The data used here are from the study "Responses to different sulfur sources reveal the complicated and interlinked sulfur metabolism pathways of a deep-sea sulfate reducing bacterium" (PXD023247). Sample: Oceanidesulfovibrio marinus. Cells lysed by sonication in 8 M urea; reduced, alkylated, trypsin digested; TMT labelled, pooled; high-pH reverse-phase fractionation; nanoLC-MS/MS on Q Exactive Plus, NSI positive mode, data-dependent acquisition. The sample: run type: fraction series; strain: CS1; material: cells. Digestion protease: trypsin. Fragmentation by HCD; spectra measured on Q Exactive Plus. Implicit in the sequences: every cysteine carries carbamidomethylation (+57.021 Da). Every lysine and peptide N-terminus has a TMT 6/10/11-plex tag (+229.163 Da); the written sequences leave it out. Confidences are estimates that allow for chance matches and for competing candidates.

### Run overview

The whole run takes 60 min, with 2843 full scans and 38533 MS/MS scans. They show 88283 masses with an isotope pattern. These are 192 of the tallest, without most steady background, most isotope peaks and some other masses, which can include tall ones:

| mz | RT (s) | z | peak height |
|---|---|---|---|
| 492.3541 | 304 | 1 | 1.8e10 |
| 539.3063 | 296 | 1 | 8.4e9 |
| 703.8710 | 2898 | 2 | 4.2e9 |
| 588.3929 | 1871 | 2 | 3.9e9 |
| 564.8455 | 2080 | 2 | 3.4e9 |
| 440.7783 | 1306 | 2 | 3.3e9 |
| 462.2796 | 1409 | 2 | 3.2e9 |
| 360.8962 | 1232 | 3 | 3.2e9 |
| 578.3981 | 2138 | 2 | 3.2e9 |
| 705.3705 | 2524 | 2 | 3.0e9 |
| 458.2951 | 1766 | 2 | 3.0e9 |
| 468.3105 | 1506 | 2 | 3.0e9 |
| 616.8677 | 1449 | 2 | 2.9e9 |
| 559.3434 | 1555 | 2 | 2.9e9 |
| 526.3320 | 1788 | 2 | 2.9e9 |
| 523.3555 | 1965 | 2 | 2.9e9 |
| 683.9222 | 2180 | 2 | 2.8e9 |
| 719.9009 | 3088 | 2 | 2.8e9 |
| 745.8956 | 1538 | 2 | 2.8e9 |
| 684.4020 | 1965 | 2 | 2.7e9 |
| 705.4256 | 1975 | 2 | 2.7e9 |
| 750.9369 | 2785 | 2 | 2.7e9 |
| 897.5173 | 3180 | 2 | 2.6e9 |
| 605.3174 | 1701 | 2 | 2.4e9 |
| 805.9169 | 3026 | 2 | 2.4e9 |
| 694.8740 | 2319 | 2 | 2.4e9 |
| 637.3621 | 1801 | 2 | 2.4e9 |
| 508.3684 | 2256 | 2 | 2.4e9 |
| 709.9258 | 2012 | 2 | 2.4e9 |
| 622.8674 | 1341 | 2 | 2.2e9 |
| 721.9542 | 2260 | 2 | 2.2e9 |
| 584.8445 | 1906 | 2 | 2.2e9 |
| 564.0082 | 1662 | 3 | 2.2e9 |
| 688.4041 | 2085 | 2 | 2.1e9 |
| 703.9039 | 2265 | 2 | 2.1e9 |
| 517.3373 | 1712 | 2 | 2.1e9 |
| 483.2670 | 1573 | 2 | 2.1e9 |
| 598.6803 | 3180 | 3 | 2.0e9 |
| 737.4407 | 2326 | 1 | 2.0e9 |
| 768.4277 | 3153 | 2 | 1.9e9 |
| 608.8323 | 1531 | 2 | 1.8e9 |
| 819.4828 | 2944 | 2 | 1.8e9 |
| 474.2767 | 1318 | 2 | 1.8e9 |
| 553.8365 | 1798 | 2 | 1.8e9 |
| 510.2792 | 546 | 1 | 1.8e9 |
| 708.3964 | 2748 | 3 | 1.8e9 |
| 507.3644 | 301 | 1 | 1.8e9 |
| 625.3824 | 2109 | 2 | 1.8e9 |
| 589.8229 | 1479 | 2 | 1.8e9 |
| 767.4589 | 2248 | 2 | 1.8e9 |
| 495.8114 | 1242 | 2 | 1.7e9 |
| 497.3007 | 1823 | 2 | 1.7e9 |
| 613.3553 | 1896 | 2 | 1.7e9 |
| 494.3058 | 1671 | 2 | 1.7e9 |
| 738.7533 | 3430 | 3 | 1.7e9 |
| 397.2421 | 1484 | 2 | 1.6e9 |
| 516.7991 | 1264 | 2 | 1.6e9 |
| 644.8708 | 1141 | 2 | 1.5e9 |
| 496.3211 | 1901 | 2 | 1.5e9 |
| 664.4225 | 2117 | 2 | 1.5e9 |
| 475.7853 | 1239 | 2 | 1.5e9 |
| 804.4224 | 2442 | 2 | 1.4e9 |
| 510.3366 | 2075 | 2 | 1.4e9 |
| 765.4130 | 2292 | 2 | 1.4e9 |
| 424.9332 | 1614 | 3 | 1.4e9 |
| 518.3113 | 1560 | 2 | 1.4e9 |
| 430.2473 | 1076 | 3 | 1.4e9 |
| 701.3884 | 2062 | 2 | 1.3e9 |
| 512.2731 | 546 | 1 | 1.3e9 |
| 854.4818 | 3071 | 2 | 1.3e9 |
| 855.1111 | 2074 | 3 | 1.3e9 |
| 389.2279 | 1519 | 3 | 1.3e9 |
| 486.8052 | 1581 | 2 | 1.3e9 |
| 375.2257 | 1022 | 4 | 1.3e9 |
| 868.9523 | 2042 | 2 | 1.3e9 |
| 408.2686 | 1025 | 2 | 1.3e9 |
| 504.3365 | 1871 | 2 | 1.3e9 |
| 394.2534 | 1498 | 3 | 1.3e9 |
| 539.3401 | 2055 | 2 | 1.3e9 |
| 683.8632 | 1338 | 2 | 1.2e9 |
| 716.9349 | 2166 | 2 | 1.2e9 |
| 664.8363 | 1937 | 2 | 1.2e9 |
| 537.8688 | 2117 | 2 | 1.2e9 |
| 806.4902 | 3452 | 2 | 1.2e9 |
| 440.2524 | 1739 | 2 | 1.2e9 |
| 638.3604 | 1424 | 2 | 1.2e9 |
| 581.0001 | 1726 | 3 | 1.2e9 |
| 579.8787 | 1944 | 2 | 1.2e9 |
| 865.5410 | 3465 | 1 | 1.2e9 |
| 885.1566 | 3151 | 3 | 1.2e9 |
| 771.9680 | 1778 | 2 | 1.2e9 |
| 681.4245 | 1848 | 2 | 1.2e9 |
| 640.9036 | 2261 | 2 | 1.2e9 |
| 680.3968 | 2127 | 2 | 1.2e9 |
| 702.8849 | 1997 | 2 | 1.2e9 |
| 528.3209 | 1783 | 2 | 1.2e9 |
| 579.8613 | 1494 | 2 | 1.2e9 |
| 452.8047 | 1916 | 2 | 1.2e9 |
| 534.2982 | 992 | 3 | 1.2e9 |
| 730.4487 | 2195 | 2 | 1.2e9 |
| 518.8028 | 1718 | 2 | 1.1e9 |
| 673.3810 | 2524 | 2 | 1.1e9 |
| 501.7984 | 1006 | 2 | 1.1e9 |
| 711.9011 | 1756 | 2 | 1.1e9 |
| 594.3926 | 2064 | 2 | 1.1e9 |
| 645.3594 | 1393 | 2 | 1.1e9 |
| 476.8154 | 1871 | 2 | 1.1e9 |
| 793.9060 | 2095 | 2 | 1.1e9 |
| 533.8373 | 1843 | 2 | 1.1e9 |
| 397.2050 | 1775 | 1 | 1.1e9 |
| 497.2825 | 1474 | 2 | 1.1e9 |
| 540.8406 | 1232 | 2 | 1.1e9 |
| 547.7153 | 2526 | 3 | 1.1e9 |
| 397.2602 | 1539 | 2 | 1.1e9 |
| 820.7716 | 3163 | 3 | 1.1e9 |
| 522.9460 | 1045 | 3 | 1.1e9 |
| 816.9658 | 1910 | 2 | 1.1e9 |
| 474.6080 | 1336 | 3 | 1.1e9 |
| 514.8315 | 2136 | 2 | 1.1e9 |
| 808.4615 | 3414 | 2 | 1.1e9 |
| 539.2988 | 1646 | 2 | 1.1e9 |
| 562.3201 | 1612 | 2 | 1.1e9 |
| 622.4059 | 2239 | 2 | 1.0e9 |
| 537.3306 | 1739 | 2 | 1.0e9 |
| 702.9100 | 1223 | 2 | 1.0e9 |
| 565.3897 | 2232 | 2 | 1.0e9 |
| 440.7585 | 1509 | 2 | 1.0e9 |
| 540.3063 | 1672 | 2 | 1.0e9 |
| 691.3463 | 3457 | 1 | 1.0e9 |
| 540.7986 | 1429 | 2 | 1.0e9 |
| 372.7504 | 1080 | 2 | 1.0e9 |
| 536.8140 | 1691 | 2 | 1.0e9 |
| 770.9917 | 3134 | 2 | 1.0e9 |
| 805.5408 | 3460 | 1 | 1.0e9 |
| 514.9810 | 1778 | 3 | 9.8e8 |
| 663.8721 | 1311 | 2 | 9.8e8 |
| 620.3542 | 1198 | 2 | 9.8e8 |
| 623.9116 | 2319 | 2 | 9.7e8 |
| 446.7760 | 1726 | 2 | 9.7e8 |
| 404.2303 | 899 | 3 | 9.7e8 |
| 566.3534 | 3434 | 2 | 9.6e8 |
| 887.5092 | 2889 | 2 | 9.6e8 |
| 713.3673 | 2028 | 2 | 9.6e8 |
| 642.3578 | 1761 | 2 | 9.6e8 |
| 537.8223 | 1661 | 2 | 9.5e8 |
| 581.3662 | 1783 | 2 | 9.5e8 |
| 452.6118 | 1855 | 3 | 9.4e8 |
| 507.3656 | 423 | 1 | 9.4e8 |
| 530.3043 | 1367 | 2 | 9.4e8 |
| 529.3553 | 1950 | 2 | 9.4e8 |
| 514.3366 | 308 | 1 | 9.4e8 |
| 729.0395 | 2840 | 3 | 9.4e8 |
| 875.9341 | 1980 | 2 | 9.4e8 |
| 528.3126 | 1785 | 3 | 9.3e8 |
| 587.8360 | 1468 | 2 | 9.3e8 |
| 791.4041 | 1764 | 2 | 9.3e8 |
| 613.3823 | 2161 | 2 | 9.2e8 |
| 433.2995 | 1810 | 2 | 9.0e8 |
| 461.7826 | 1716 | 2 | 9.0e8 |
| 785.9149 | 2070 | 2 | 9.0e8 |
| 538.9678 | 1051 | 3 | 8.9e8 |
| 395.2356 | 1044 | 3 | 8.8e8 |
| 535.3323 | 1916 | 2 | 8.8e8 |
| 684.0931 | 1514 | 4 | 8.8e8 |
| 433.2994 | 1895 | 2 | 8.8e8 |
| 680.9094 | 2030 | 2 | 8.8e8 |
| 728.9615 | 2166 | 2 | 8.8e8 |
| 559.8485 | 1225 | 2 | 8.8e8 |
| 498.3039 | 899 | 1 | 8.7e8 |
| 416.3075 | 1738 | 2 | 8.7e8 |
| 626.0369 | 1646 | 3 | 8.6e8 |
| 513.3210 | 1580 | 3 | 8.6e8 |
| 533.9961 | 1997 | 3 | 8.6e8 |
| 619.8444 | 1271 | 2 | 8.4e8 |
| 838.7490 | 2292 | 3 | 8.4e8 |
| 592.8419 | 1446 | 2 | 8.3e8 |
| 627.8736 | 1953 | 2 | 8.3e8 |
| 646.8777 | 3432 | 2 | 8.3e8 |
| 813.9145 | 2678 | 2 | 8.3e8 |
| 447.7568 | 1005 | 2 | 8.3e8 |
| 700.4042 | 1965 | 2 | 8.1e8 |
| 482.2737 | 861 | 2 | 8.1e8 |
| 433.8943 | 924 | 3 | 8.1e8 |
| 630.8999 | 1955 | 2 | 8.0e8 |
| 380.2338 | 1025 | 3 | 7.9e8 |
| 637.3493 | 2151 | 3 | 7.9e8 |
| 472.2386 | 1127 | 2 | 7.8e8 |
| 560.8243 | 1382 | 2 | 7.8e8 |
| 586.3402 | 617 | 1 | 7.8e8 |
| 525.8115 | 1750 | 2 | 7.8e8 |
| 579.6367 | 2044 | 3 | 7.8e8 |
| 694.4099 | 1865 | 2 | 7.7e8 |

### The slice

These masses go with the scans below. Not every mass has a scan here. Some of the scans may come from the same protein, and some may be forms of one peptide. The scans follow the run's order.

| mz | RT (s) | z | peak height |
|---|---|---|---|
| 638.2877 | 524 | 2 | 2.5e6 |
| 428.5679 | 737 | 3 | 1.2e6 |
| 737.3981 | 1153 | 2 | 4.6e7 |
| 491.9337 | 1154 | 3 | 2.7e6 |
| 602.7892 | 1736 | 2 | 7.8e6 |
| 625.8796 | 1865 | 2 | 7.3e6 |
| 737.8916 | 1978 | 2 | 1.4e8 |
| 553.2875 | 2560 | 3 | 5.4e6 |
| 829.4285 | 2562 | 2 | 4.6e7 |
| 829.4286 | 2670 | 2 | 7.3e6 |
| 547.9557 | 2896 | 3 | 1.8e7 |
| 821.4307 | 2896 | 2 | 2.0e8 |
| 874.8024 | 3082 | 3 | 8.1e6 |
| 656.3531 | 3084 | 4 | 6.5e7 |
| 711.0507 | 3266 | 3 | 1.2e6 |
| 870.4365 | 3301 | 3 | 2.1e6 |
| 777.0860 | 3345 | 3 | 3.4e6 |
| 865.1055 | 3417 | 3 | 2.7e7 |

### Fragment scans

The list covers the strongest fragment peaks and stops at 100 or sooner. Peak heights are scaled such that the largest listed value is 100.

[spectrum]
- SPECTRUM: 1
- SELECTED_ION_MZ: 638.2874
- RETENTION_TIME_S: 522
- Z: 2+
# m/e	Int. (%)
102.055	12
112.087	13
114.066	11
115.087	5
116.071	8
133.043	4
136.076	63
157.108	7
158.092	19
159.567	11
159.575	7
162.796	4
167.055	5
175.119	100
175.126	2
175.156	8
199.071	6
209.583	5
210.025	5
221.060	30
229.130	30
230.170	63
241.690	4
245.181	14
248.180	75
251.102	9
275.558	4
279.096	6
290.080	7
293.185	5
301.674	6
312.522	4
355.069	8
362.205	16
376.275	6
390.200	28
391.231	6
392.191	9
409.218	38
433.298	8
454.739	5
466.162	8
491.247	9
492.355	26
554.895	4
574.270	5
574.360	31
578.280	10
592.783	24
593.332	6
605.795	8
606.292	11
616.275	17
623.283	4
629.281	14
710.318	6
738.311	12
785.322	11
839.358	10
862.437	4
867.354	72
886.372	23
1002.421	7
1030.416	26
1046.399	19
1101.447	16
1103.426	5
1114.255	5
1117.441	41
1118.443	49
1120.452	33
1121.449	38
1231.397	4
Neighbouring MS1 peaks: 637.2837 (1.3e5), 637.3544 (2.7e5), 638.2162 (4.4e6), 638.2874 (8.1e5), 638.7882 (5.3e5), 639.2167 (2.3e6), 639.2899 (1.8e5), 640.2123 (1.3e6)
Ranking: {"CTSCEYAR": 0.99}
Matched peaks:
m/z 102.06: immonium E
m/z 112.09: immonium R-NH3
m/z 133.04: immonium C(cam)
m/z 136.08: immonium Y
m/z 157.11: y1-H2O
m/z 158.09: y1-NH3
m/z 175.12: y1
m/z 229.13: y2-NH3
m/z 230.17: tag ion
m/z 290.08: int(CE)
m/z 362.21: a1
m/z 390.20: b1
m/z 392.19: y3-NH3
m/z 409.22: y3
m/z 491.25: b2
m/z 578.28: b3
m/z 629.28: p-H2O++
m/z 710.32: a4
m/z 738.31: b4
m/z 785.32: y6
m/z 839.36: a5
m/z 867.35: b5
m/z 886.37: y7
m/z 1002.42: a6
m/z 1030.42: b6
m/z 1101.45: b7

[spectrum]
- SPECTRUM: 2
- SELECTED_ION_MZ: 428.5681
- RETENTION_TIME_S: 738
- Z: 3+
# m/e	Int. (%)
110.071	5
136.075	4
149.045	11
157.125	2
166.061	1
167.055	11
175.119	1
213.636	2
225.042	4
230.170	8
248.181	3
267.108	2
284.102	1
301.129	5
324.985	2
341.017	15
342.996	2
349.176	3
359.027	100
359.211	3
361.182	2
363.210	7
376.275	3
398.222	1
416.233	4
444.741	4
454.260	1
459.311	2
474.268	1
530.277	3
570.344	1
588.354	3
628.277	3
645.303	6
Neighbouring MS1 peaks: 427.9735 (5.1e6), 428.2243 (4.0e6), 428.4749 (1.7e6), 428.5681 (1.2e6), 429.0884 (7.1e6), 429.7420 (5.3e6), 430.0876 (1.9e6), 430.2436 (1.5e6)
Ranking: {"SHQDLIGER": 0.75, "something unlisted": 0.25}
Matched peaks:
m/z 110.07: immonium H
m/z 175.12: y1
m/z 230.17: tag ion
m/z 349.18: b4++
m/z 361.18: y3
m/z 454.26: b2
m/z 474.27: y4

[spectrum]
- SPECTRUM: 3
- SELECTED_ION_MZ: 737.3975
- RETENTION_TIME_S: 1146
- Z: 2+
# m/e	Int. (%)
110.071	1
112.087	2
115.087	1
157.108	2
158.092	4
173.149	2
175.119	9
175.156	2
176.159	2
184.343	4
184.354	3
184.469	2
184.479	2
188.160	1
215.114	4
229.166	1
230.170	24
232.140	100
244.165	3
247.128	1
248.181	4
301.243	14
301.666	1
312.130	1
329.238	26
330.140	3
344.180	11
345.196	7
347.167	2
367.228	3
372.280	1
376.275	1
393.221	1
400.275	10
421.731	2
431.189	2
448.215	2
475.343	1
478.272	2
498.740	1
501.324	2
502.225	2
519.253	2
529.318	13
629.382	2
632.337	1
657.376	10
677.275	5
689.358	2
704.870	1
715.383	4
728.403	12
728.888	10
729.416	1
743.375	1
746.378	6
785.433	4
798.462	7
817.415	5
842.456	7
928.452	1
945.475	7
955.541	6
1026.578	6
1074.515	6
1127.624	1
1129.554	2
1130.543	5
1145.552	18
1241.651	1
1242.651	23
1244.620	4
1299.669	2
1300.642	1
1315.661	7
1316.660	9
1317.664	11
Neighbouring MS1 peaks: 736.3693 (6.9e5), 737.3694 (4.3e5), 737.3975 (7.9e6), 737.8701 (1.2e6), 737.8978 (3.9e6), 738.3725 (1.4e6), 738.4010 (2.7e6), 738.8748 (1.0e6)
Ranking: {"VAEQAGGLATDGR": 0.99}
Matched peaks:
m/z 112.09: immonium R-NH3
m/z 157.11: y1-H2O
m/z 158.09: y1-NH3
m/z 175.12: y1
m/z 215.11: y2-NH3
m/z 230.17: tag ion
m/z 232.14: y2
m/z 301.24: a1
m/z 329.24: b1
m/z 330.14: y3-NH3
m/z 347.17: y3
m/z 372.28: a2
m/z 400.28: b2
m/z 431.19: y4-NH3
m/z 448.22: y4
m/z 501.32: a3
m/z 502.23: y5-NH3
m/z 519.25: y5
m/z 529.32: b3
m/z 629.38: a4
m/z 632.34: y6
m/z 657.38: b4
m/z 689.36: y7
m/z 728.89: p-NH3++
m/z 746.38: y8
m/z 785.43: b6
m/z 817.42: y9
m/z 842.46: b7
m/z 928.45: y10-NH3
m/z 945.48: y10
m/z 955.54: b8
m/z 1026.58: b9
m/z 1074.52: y11
m/z 1127.62: b10
m/z 1145.55: y12
m/z 1242.65: b11
m/z 1299.67: b12

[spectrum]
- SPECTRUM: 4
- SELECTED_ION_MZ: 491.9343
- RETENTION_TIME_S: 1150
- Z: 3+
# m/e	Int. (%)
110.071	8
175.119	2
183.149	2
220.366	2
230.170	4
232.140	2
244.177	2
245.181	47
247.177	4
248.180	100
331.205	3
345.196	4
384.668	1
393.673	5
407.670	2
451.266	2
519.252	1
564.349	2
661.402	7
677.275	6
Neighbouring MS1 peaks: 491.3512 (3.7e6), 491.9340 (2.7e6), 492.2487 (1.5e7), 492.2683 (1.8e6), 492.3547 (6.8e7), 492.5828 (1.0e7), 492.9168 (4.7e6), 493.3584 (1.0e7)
The same neutral mass as scan 3, at another charge and at about the same time. Recurring here: that scan's y1, y2 and y5.
Ranking: {"VAEQAGGLATDGR": 0.75, "something unlisted": 0.25}
Matched peaks:
m/z 175.12: y1
m/z 230.17: tag ion
m/z 232.14: y2
m/z 519.25: y5

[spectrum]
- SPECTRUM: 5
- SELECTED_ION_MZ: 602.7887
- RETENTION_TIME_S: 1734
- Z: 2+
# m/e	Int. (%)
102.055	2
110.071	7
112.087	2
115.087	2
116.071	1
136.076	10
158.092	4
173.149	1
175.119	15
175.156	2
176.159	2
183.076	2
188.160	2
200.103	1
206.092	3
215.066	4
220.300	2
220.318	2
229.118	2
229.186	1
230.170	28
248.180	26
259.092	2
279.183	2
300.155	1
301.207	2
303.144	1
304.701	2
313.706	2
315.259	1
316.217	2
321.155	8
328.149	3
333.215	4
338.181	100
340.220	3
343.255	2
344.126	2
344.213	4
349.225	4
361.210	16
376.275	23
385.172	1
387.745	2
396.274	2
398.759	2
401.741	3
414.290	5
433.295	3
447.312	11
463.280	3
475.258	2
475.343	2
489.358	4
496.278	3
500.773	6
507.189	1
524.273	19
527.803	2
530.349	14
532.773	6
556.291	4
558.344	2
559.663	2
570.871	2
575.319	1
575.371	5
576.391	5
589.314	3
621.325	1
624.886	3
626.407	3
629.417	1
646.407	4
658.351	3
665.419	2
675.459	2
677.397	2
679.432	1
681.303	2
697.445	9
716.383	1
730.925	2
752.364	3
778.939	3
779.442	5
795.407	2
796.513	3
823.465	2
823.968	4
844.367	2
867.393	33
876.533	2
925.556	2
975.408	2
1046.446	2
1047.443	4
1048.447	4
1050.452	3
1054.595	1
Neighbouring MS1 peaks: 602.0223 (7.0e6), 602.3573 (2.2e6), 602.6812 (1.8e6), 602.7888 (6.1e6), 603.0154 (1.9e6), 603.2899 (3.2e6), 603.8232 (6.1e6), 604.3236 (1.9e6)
Ranking: {"MYPMDYR": 0.95}
Matched peaks:
m/z 112.09: immonium R-NH3
m/z 136.08: immonium Y
m/z 158.09: y1-NH3
m/z 175.12: y1
m/z 230.17: tag ion
m/z 321.16: y2-NH3
m/z 333.22: a1
m/z 338.18: y2
m/z 344.13: int(PMD)
m/z 361.21: b1
m/z 496.28: a2
m/z 507.19: int(YPMD)
m/z 524.27: b2
m/z 621.33: b3
m/z 681.30: y5
m/z 752.36: b4
m/z 844.37: y6
m/z 867.39: b5

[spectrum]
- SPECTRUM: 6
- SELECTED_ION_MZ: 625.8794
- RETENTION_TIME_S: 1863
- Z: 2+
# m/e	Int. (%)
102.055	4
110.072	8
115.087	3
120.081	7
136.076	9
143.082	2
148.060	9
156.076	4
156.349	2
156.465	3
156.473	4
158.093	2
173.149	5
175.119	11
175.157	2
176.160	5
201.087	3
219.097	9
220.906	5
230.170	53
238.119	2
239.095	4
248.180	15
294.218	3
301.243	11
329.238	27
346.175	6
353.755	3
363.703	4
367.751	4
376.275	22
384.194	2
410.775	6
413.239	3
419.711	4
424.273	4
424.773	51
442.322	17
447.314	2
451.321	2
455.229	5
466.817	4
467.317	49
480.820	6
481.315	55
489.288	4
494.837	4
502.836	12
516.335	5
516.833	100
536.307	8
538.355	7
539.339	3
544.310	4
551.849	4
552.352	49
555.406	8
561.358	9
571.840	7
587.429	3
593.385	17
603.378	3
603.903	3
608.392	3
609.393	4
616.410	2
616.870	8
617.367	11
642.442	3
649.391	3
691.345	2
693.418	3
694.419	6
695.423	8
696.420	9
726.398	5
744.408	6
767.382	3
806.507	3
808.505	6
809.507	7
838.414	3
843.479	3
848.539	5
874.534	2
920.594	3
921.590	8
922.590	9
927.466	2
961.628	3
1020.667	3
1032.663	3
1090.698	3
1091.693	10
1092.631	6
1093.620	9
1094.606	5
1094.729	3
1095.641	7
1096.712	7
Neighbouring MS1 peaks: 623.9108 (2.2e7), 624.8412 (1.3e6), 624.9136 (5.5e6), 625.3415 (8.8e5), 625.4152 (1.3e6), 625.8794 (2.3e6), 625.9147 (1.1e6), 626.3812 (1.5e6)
Ranking: {"KFNIAAE": 0.25, "something unlisted": 0.75}
Matched peaks:
m/z 102.06: immonium E
m/z 120.08: immonium F
m/z 148.06: y1
m/z 201.09: y2-H2O
m/z 219.10: y2
m/z 230.17: tag ion
m/z 481.32: b4++
m/z 516.83: b5++
m/z 552.35: b6++
m/z 587.43: b1
m/z 616.87: p-H2O++
m/z 617.37: p-NH3++
m/z 848.54: b3
m/z 961.63: b4
m/z 1032.66: b5

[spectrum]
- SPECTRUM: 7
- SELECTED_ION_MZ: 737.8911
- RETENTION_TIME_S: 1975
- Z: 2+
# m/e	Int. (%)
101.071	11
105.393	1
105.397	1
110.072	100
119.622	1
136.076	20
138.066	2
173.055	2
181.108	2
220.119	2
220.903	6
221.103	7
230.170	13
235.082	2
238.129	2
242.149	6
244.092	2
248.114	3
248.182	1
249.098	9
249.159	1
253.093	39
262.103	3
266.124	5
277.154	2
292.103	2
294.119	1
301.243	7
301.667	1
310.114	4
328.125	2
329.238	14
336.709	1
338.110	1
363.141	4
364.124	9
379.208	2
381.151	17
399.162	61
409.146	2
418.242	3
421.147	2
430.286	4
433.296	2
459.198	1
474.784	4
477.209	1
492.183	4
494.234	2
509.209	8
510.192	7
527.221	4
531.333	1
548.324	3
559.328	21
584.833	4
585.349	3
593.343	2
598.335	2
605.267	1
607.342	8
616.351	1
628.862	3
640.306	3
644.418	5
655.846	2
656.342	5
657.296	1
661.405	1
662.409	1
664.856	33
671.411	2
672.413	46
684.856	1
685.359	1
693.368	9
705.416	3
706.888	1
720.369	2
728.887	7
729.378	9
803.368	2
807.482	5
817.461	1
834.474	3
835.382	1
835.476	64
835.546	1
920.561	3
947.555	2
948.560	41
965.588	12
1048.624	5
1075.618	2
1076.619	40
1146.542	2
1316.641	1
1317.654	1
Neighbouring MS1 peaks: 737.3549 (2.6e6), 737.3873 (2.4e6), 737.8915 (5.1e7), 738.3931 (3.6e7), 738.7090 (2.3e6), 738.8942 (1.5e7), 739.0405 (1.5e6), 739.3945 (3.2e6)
Ranking: {"VTELYLQHDGA": 0.99}
Matched peaks:
m/z 101.07: immonium Q
m/z 110.07: immonium H
m/z 136.08: immonium Y
m/z 173.06: int(DG)
m/z 230.17: tag ion
m/z 238.13: int(QH-CO)
m/z 242.15: int(LQ)
m/z 244.09: y3-H2O
m/z 249.16: int(LY-CO)
m/z 253.09: int(HD)
m/z 262.10: y3
m/z 266.12: int(QH)
m/z 277.15: int(LY)
m/z 301.24: a1
m/z 310.11: int(HDG)
m/z 329.24: b1
m/z 379.21: int(LQH)
m/z 381.15: y4-H2O
m/z 399.16: y4
m/z 430.29: b2
m/z 494.23: int(LQHD)
m/z 509.21: y5-H2O
m/z 510.19: y5-NH3
m/z 527.22: y5
m/z 531.33: a3
m/z 559.33: b3
m/z 598.34: b8-H2O++
m/z 607.34: b8++
m/z 640.31: y6
m/z 644.42: a4
m/z 655.85: b9-H2O++
m/z 656.34: b9-NH3++
m/z 664.86: b9++
m/z 672.41: b4
m/z 684.86: b10-NH3++
m/z 685.36: b10-NH3++ iso1
m/z 693.37: b10++
m/z 728.89: p-H2O++
m/z 729.38: p-NH3++
m/z 803.37: y7
m/z 807.48: a5
m/z 817.46: b5-H2O
m/z 835.48: b5
m/z 920.56: a6
m/z 948.56: b6
m/z 1048.62: a7
m/z 1076.62: b7
m/z 1146.54: y10

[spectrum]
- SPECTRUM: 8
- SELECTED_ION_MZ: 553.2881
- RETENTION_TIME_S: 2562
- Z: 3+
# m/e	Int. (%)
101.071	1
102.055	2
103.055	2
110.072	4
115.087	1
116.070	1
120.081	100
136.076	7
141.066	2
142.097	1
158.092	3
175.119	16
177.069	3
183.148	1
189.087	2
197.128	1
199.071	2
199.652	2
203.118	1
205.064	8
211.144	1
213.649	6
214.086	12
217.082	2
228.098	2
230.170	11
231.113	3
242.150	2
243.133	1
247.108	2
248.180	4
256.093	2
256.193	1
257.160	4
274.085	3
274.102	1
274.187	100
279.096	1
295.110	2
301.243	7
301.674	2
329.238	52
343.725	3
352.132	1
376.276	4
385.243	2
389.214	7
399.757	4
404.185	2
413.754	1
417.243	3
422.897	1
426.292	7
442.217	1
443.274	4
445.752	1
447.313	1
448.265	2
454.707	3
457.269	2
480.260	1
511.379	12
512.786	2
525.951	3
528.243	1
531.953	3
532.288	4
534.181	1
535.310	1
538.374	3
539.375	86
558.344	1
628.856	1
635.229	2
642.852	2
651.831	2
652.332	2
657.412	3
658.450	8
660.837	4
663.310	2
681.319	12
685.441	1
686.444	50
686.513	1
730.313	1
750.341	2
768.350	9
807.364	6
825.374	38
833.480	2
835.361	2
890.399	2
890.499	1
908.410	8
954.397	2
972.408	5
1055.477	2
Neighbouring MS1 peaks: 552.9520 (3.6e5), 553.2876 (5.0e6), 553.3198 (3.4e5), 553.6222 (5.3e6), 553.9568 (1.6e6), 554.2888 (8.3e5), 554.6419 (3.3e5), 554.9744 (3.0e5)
Ranking: {"VPLFM[Oxidation]GSEYDVR": 0.99}
Matched peaks:
m/z 102.06: immonium E
m/z 120.08: immonium F
m/z 136.08: immonium Y
m/z 158.09: y1-NH3
m/z 175.12: y1
m/z 177.07: int(M[Oxidation]G-CO)
m/z 183.15: int(PL-CO)
m/z 189.09: int(SE-CO)
m/z 199.07: int(SE-H2O)
m/z 205.06: int(M[Oxidation]G)
m/z 211.14: int(PL)
m/z 217.08: int(SE)
m/z 230.17: tag ion
m/z 256.09: int(GSE-H2O)
m/z 257.16: y2-NH3
m/z 274.10: int(GSE)
m/z 274.19: y2
m/z 279.10: int(YD)
m/z 295.11: int(FM[Oxidation])
m/z 301.24: a1
m/z 329.24: b1
m/z 352.13: int(FM[Oxidation]G)
m/z 389.21: y3
m/z 404.19: y7-H2O++
m/z 426.29: b2
m/z 511.38: a3
m/z 531.95: p-CH4SO+++
m/z 532.29: p-CH4SO+++ iso1
m/z 539.38: b3
m/z 658.45: a4
m/z 663.31: y5-H2O
m/z 681.32: y5
m/z 686.44: b4
m/z 750.34: y6-H2O
m/z 768.35: y6
m/z 807.36: y7-H2O
m/z 825.37: y7
m/z 833.48: b5
m/z 890.50: b6
m/z 908.41: y8-CH4SO
m/z 954.40: y8-H2O
m/z 972.41: y8
m/z 1055.48: y9-CH4SO

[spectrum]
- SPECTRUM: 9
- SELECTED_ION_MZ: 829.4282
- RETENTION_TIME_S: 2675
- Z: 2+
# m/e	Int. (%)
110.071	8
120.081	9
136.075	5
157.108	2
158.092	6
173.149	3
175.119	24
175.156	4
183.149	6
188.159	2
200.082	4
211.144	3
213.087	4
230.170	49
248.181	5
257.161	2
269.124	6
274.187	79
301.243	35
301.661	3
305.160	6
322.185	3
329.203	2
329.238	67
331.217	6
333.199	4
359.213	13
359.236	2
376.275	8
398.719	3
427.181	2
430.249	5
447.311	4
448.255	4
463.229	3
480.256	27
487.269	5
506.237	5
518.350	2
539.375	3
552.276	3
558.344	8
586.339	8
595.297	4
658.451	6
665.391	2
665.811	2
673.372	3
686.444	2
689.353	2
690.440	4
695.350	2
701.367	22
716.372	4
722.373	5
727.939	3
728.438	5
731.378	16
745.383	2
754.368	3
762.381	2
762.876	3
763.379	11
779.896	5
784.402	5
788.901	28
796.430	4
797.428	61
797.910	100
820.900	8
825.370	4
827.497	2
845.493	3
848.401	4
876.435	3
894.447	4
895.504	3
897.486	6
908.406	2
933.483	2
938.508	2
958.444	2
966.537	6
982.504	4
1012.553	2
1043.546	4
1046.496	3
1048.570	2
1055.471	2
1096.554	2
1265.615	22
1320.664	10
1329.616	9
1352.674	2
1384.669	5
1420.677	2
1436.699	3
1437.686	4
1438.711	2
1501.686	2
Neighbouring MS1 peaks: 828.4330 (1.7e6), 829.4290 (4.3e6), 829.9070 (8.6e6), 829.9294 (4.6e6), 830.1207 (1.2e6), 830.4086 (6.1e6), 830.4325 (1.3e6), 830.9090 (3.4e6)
The same neutral mass as scan 8, at another charge, but 2 min later. Recurring here: that scan's b1, b3, b4, y1, y2 and y7.
Ranking: {"VPLFM[Oxidation]GSEYDVR": 0.99}
Matched peaks:
m/z 120.08: immonium F
m/z 136.08: immonium Y
m/z 157.11: y1-H2O
m/z 158.09: y1-NH3
m/z 175.12: y1
m/z 230.17: tag ion
m/z 257.16: y2-NH3
m/z 274.19: y2
m/z 301.24: a1
m/z 329.24: b1
m/z 539.38: b3
m/z 552.28: y4
m/z 658.45: a4
m/z 686.44: b4
m/z 797.43: p-CH4SO++
m/z 825.37: y7
m/z 908.41: y8-CH4SO
m/z 1055.47: y9-CH4SO
m/z 1265.62: y11-CH4SO
m/z 1320.66: b10-CH4SO
m/z 1329.62: y11
m/z 1384.67: b10

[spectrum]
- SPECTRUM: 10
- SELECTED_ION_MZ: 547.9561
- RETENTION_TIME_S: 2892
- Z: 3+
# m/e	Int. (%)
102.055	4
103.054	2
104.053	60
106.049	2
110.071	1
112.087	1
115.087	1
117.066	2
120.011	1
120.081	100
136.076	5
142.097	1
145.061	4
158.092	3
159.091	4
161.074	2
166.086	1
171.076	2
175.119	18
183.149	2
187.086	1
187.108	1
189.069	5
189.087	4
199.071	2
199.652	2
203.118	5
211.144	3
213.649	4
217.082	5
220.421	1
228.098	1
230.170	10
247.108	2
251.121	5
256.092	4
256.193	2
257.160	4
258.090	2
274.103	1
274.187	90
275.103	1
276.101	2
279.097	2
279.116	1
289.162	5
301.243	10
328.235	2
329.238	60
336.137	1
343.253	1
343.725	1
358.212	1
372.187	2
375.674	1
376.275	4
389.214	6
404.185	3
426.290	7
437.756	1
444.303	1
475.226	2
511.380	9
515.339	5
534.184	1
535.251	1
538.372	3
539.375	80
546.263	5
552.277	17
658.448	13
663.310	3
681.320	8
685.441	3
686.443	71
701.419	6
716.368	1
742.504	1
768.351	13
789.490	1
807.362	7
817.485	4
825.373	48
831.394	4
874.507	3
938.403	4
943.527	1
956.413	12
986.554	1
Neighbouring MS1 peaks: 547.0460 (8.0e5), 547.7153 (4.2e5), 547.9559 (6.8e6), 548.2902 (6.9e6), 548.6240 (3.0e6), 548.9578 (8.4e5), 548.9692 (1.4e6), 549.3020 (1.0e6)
Against scan 9, the neutral mass is about 16.00 Da lighter. Recurring here: that scan's b1, b3, b4, y1, y2, y4 and y7.
Ranking: {"VPLFMGSEYDVR": 0.99}
Matched peaks:
m/z 102.06: immonium E
m/z 104.05: immonium M
m/z 112.09: immonium R-NH3
m/z 117.07: int(GS-CO)
m/z 120.08: immonium F
m/z 136.08: immonium Y
m/z 145.06: int(GS)
m/z 158.09: y1-NH3
m/z 161.07: int(MG-CO)
m/z 175.12: y1
m/z 183.15: int(PL-CO)
m/z 189.07: int(MG)
m/z 189.09: int(SE-CO)
m/z 199.07: int(SE-H2O)
m/z 211.14: int(PL)
m/z 217.08: int(SE)
m/z 230.17: tag ion
m/z 251.12: int(FM-CO)
m/z 256.09: int(GSE-H2O)
m/z 257.16: y2-NH3
m/z 258.09: int(MGS-H2O)
m/z 274.10: int(GSE)
m/z 274.19: y2
m/z 276.10: int(MGS)
m/z 279.10: int(YD)
m/z 279.12: int(FM)
m/z 301.24: a1
m/z 329.24: b1
m/z 336.14: int(FMG)
m/z 358.21: int(PLF)
m/z 372.19: y3-NH3
m/z 375.67: y6-H2O++
m/z 389.21: y3
m/z 404.19: y7-H2O++
m/z 426.29: b2
m/z 511.38: a3
m/z 535.25: y4-NH3
m/z 539.38: b3
m/z 552.28: y4
m/z 658.45: a4
m/z 663.31: y5-H2O
m/z 681.32: y5
m/z 686.44: b4
m/z 768.35: y6
m/z 789.49: a5
m/z 807.36: y7-H2O
m/z 817.49: b5
m/z 825.37: y7
m/z 874.51: b6
m/z 938.40: y8-H2O
m/z 943.53: b7-H2O
m/z 956.41: y8

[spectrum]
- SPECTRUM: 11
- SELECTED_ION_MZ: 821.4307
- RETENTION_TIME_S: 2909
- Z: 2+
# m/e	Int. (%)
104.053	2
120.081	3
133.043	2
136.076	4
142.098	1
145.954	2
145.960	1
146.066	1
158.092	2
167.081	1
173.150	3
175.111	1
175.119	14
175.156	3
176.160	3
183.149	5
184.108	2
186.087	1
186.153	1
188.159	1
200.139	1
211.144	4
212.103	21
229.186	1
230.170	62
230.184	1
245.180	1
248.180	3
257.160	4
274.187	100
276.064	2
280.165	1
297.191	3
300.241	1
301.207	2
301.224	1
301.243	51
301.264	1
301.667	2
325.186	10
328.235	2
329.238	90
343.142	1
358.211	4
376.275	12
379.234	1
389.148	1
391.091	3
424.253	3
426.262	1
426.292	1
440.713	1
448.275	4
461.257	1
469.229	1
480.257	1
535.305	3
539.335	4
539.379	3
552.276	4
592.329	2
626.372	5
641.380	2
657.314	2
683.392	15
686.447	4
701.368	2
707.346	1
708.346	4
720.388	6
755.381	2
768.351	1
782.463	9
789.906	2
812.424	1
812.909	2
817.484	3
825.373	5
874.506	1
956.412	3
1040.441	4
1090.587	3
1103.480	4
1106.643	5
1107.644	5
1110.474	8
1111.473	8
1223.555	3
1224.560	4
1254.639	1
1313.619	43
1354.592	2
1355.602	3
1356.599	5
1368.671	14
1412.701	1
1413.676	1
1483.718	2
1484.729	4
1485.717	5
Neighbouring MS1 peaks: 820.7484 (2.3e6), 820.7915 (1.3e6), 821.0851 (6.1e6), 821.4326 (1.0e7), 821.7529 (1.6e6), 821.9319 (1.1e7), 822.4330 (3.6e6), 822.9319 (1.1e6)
Same neutral mass as scan 10, in a different charge state and at about the same time. Recurring here: scan 10's b5, b6, y1, y2, y4, y6, y7 and y8.
Ranking: {"VPLFMGSEYDVR": 0.99}
Matched peaks:
m/z 104.05: immonium M
m/z 120.08: immonium F
m/z 136.08: immonium Y
m/z 158.09: y1-NH3
m/z 175.12: y1
m/z 183.15: int(PL-CO)
m/z 211.14: int(PL)
m/z 230.17: tag ion
m/z 257.16: y2-NH3
m/z 274.19: y2
m/z 301.24: a1
m/z 329.24: b1
m/z 358.21: int(PLF)
m/z 426.29: b2
m/z 539.38: b3
m/z 552.28: y4
m/z 657.31: y11++
m/z 686.45: b4
m/z 768.35: y6
m/z 812.42: p-H2O++
m/z 812.91: p-NH3++
m/z 817.48: b5
m/z 825.37: y7
m/z 874.51: b6
m/z 956.41: y8
m/z 1090.59: b8
m/z 1103.48: y9
m/z 1313.62: y11
m/z 1368.67: b10
Probably mixed in: AFSGQCDDLMPNIVGSYK (3+, m/z 820.75): y1 376.28, b2 448.28, b3 535.31, y2 539.34, b4 592.33, y3 626.37, y4 683.39, b5 720.39, y5 782.46, y8 1106.64, b8 1110.47, b9 1223.56, b10 1354.59

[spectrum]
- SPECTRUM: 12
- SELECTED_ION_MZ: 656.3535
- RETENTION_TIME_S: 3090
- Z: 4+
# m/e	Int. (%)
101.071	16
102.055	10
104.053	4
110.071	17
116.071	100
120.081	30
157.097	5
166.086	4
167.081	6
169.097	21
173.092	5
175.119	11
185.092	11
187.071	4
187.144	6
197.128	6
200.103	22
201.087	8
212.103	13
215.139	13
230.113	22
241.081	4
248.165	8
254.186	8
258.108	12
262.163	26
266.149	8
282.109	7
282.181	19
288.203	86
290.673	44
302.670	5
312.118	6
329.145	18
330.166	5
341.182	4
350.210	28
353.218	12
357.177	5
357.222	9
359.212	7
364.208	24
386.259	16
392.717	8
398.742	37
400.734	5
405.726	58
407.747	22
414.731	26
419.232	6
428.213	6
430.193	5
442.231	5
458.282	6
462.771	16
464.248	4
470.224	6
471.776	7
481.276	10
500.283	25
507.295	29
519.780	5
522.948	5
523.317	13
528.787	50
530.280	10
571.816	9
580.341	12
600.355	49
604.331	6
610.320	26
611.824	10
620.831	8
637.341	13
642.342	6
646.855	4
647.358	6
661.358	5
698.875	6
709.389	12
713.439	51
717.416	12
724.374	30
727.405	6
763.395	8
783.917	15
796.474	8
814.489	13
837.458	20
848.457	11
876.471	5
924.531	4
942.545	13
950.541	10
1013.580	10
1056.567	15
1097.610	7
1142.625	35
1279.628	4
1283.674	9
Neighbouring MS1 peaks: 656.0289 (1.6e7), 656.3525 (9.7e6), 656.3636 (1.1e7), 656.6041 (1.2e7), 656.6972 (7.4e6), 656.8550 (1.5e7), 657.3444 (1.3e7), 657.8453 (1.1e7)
Ranking: {"GVHGFTLDPSVGEFLLSHPDIR": 0.99}
Matched peaks:
m/z 102.06: immonium E
m/z 110.07: immonium H
m/z 120.08: immonium F
m/z 157.10: int(VG)
m/z 167.08: int(PS-H2O)
m/z 175.12: y1
m/z 185.09: int(PS)
m/z 187.07: int(GE)
m/z 187.14: int(TL-CO)
m/z 197.13: int(TL-H2O)
m/z 215.14: int(TL)
m/z 262.16: b3++
m/z 288.20: y2
m/z 290.67: b4++
m/z 330.17: int(TLD)
m/z 341.18: int(PSVG)
m/z 364.21: b5++
m/z 386.26: b2
m/z 405.73: b6-H2O++
m/z 414.73: b6++
m/z 419.23: y7++
m/z 470.22: int(PSVGE)
m/z 500.28: y4
m/z 519.78: b8-H2O++
m/z 522.95: y14+++
m/z 523.32: b3
m/z 528.79: b8++
m/z 580.34: b4
m/z 611.82: b10-H2O++
m/z 620.83: b10++
m/z 637.34: y5
m/z 642.34: y11++
m/z 661.36: b11-H2O++
m/z 698.88: b12++
m/z 724.37: y6
m/z 727.41: b5
m/z 763.40: b13++
m/z 783.92: y14++
m/z 837.46: y7
m/z 950.54: y8
m/z 1056.57: b8
m/z 1097.61: y9
m/z 1283.67: y11

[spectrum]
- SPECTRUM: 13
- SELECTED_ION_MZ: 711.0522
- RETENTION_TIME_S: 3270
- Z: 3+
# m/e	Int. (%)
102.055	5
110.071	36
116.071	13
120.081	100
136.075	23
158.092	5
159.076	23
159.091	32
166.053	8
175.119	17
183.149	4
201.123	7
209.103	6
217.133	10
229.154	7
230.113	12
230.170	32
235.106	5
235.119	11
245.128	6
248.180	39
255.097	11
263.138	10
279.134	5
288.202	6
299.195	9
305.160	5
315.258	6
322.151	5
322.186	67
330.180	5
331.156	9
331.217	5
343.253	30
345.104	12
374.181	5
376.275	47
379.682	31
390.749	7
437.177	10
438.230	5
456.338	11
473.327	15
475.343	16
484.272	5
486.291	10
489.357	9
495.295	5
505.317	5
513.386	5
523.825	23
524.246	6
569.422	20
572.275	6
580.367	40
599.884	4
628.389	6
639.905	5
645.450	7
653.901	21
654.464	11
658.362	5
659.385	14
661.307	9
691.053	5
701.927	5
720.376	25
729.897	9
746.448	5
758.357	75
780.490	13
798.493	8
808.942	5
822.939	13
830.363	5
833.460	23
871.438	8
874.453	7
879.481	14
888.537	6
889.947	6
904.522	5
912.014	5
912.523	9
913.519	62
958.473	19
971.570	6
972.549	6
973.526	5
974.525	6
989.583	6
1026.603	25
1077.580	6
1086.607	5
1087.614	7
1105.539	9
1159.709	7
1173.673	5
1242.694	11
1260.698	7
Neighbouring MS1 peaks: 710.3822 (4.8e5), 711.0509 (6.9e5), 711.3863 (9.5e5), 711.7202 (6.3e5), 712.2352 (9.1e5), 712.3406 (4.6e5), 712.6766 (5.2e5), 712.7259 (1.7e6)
Ranking: {"ILIGGN[Deamidated]DLFSLPHSDFR": 0.95}
Matched peaks:
m/z 110.07: immonium H
m/z 120.08: immonium F
m/z 158.09: y1-NH3
m/z 175.12: y1
m/z 201.12: int(SL)
m/z 230.17: tag ion
m/z 235.11: int(FS)
m/z 235.12: int(PH)
m/z 305.16: y2-NH3
m/z 315.26: a1
m/z 322.15: y5-H2O++
m/z 322.19: y2
m/z 331.16: y5++
m/z 343.25: b1
m/z 345.10: int(GGN[Deamidated]D)
m/z 379.68: y6++
m/z 437.18: int(PHSD)
m/z 456.34: b2
m/z 524.25: y4
m/z 569.42: b3
m/z 661.31: y5
m/z 758.36: y6
m/z 798.49: b6
m/z 871.44: y7
m/z 913.52: b7
m/z 958.47: y8
m/z 1026.60: b8
m/z 1105.54: y9
m/z 1173.67: b9
m/z 1242.69: b10-H2O
m/z 1260.70: b10

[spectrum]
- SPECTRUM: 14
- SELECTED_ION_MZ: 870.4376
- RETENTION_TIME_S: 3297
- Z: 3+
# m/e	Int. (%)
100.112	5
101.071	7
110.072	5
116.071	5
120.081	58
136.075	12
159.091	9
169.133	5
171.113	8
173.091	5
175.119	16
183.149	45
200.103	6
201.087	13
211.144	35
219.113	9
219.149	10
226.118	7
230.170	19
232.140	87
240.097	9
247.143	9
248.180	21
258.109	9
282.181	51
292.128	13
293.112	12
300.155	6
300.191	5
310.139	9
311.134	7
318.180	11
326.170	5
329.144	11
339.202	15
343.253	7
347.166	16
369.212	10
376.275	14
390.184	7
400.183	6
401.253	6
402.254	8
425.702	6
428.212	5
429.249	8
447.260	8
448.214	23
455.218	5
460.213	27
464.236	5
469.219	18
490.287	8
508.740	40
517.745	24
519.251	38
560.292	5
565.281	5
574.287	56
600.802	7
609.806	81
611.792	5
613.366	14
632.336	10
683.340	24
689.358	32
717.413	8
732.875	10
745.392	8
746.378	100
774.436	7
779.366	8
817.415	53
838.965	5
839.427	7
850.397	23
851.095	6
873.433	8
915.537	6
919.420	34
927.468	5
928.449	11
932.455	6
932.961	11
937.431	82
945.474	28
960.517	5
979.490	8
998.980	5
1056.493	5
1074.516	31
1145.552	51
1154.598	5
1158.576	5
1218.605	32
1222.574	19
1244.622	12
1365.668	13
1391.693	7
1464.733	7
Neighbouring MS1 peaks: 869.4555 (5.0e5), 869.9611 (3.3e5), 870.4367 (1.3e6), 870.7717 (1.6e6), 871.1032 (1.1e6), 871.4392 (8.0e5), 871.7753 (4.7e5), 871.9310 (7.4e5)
Compared with scan 3, the neutral mass is about 1135.51 Da heavier. Recurring here: scan 3's y5, y6, y7, y8, y9, y10, y11 and y12. Moved by the same mass: scan 3's b1 to 1464.73 (b11 here).
Ranking: {"LM[Oxidation]CEASPLAFVAEQAGGLATDGR": 0.99}
Matched peaks:
m/z 101.07: immonium Q
m/z 120.08: immonium F
m/z 171.11: int(VA)
m/z 173.09: int(AT)
m/z 175.12: y1
m/z 183.15: int(PL-CO)
m/z 200.10: int(QA)
m/z 201.09: int(EA)
m/z 211.14: int(PL)
m/z 219.11: int(AF)
m/z 219.15: int(FV-CO)
m/z 230.17: tag ion
m/z 232.14: y2
m/z 240.10: int(EQ-H2O)
m/z 247.14: int(FV)
m/z 258.11: int(EQ)
m/z 282.18: int(PLA)
m/z 300.16: int(VAE)
m/z 311.13: int(AEQ-H2O)
m/z 318.18: int(AFV)
m/z 329.14: int(AEQ)
m/z 343.25: b1
m/z 347.17: y3
m/z 369.21: int(ASPL)
m/z 400.18: int(AEQA)
m/z 428.21: int(VAEQ)
m/z 429.25: int(PLAF)
m/z 448.21: y4
m/z 464.24: y10-H2O++
m/z 490.29: b2
m/z 519.25: y5
m/z 632.34: y6
m/z 689.36: y7
m/z 746.38: y8
m/z 779.37: b4
m/z 817.42: y9
m/z 850.40: b5
m/z 873.43: b6-CH4SO
m/z 919.42: b6-H2O
m/z 927.47: y10-H2O
m/z 928.45: y10-NH3
m/z 937.43: b6
m/z 945.47: y10
m/z 1074.52: y11
m/z 1145.55: y12
m/z 1154.60: b9-CH4SO
m/z 1218.61: b9
m/z 1244.62: y13
m/z 1365.67: b10
m/z 1391.69: y14
m/z 1464.73: b11

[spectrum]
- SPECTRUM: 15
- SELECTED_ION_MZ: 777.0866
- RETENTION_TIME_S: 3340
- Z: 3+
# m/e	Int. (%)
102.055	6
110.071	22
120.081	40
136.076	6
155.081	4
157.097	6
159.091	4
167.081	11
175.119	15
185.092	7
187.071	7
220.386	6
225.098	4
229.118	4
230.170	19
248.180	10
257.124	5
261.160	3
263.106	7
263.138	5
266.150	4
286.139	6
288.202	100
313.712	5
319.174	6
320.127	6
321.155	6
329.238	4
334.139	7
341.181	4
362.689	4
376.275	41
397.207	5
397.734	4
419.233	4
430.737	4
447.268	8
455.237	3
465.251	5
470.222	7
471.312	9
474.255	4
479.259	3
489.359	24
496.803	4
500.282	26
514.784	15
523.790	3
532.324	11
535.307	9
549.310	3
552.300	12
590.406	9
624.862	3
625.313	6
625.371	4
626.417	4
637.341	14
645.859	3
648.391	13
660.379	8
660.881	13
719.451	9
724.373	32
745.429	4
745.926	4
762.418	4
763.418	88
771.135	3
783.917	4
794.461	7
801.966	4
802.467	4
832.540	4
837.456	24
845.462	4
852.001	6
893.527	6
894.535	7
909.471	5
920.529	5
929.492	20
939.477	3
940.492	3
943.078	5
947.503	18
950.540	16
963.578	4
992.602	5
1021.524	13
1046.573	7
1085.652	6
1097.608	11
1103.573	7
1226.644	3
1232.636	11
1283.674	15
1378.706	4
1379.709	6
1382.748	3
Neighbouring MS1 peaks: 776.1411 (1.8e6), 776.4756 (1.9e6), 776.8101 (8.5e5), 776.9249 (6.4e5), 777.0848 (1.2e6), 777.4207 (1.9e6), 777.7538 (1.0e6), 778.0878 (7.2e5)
Against scan 12, the neutral mass is about 293.15 Da lighter. Recurring here: that scan's y5, y6, y7, y7++, y8, y9, y11 and y14++. Shifted by that mass: scan 12's b8 to 763.42 (b5 here).
Ranking: {"GFTLDPSVGEFLLSHPDIR": 0.99}
Matched peaks:
m/z 102.06: immonium E
m/z 110.07: immonium H
m/z 120.08: immonium F
m/z 157.10: int(VG)
m/z 167.08: int(PS-H2O)
m/z 175.12: y1
m/z 185.09: int(PS)
m/z 187.07: int(GE)
m/z 225.10: int(SH)
m/z 229.12: int(LD)
m/z 230.17: tag ion
m/z 261.16: int(FL)
m/z 286.14: int(VGE)
m/z 288.20: y2
m/z 319.17: y5++
m/z 334.14: int(GEF)
m/z 341.18: int(PSVG)
m/z 362.69: y6++
m/z 419.23: y7++
m/z 470.22: int(PSVGE)
m/z 500.28: y4
m/z 535.31: b3
m/z 549.31: y9++
m/z 637.34: y5
m/z 648.39: b4
m/z 724.37: y6
m/z 763.42: b5
m/z 783.92: y14++
m/z 837.46: y7
m/z 929.49: b7-H2O
m/z 947.50: b7
m/z 950.54: y8
m/z 1021.52: b17++
m/z 1046.57: b8
m/z 1097.61: y9
m/z 1226.64: y10
m/z 1232.64: b10
m/z 1283.67: y11
m/z 1379.71: b11
m/z 1382.75: y12

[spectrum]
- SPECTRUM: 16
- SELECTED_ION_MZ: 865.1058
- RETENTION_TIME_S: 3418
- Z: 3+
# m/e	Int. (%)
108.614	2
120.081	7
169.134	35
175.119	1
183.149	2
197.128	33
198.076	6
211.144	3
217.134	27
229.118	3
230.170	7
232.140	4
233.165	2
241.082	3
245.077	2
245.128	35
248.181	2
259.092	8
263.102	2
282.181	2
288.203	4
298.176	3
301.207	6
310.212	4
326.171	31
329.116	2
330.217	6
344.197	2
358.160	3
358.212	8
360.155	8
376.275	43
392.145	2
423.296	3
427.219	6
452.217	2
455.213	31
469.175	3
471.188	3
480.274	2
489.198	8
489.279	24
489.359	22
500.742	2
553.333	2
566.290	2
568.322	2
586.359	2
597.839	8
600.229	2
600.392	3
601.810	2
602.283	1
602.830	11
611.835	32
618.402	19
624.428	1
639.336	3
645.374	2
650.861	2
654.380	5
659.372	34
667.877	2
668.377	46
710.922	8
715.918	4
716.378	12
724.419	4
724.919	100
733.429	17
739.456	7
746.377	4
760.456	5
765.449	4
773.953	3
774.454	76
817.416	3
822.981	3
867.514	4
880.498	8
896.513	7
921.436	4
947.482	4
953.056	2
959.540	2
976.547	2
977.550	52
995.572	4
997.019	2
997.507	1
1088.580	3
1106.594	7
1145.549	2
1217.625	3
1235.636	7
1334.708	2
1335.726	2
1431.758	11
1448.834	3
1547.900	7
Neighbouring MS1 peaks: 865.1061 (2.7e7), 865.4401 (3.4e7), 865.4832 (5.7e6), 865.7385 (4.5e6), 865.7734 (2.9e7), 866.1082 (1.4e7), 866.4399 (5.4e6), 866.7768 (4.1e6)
Compared with scan 14, the neutral mass is about 16.00 Da lighter. The peaks in common include scan 14's y1, y2, y8, y9 and y12. Shifted by that mass: scan 14's b6 to 921.44.
Ranking: {"LMCEASPLAFVAEQAGGLATDGR": 0.90}
Matched peaks:
m/z 120.08: immonium F
m/z 175.12: y1
m/z 230.17: tag ion
m/z 232.14: y2
m/z 746.38: y8
m/z 817.42: y9
m/z 921.44: b6
m/z 1145.55: y12

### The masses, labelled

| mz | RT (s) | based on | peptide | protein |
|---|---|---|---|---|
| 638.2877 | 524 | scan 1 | CTSCEYAR | PAS domain S-box protein (A0A6P1ZER2) |
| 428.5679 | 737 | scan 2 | SHQDLIGER (uncertain) | PAS domain S-box protein (A0A6P1ZER2), if the peptide is right |
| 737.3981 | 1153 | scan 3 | VAEQAGGLATDGR | fbp |
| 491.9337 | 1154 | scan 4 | VAEQAGGLATDGR (uncertain) | fbp, if the peptide is right |
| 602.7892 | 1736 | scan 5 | MYPMDYR | fbp |
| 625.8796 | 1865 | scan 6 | KFNIAAE (only a guess) | PAS domain S-box protein (A0A6P1ZER2), if the peptide is right |
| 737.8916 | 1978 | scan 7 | VTELYLQHDGA | fbp |
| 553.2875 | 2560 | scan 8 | VPLFM[Oxidation]GSEYDVR | fbp |
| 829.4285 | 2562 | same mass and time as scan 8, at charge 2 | VPLFM[Oxidation]GSEYDVR | fbp |
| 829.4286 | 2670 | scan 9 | VPLFM[Oxidation]GSEYDVR | fbp |
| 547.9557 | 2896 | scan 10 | VPLFMGSEYDVR | fbp |
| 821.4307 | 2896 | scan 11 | VPLFMGSEYDVR | fbp |
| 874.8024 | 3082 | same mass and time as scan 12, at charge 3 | GVHGFTLDPSVGEFLLSHPDIR | fbp |
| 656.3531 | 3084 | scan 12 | GVHGFTLDPSVGEFLLSHPDIR | fbp |
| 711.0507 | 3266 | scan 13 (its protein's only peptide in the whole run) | ILIGGN[Deamidated]DLFSLPHSDFR | ABC transporter ATP-binding protein (A0A6P1ZIR2) (rests on one peptide) |
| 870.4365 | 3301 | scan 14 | LM[Oxidation]CEASPLAFVAEQAGGLATDGR | fbp |
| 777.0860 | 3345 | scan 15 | GFTLDPSVGEFLLSHPDIR | fbp |
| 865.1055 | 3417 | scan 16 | LMCEASPLAFVAEQAGGLATDGR | fbp |

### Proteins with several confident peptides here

- Scans 3, 5, 7, 8, 9, 10, 11, 12, 14, 15 and 16: 7 peptides of Fructose-1,6-bisphosphatase class 1 (fbp, A0A6P1ZK35). These scans cover residues 180-201, 264-270, 281-303, 318-329 and 331-341 of its 341 residues. Scan 4 may belong here too.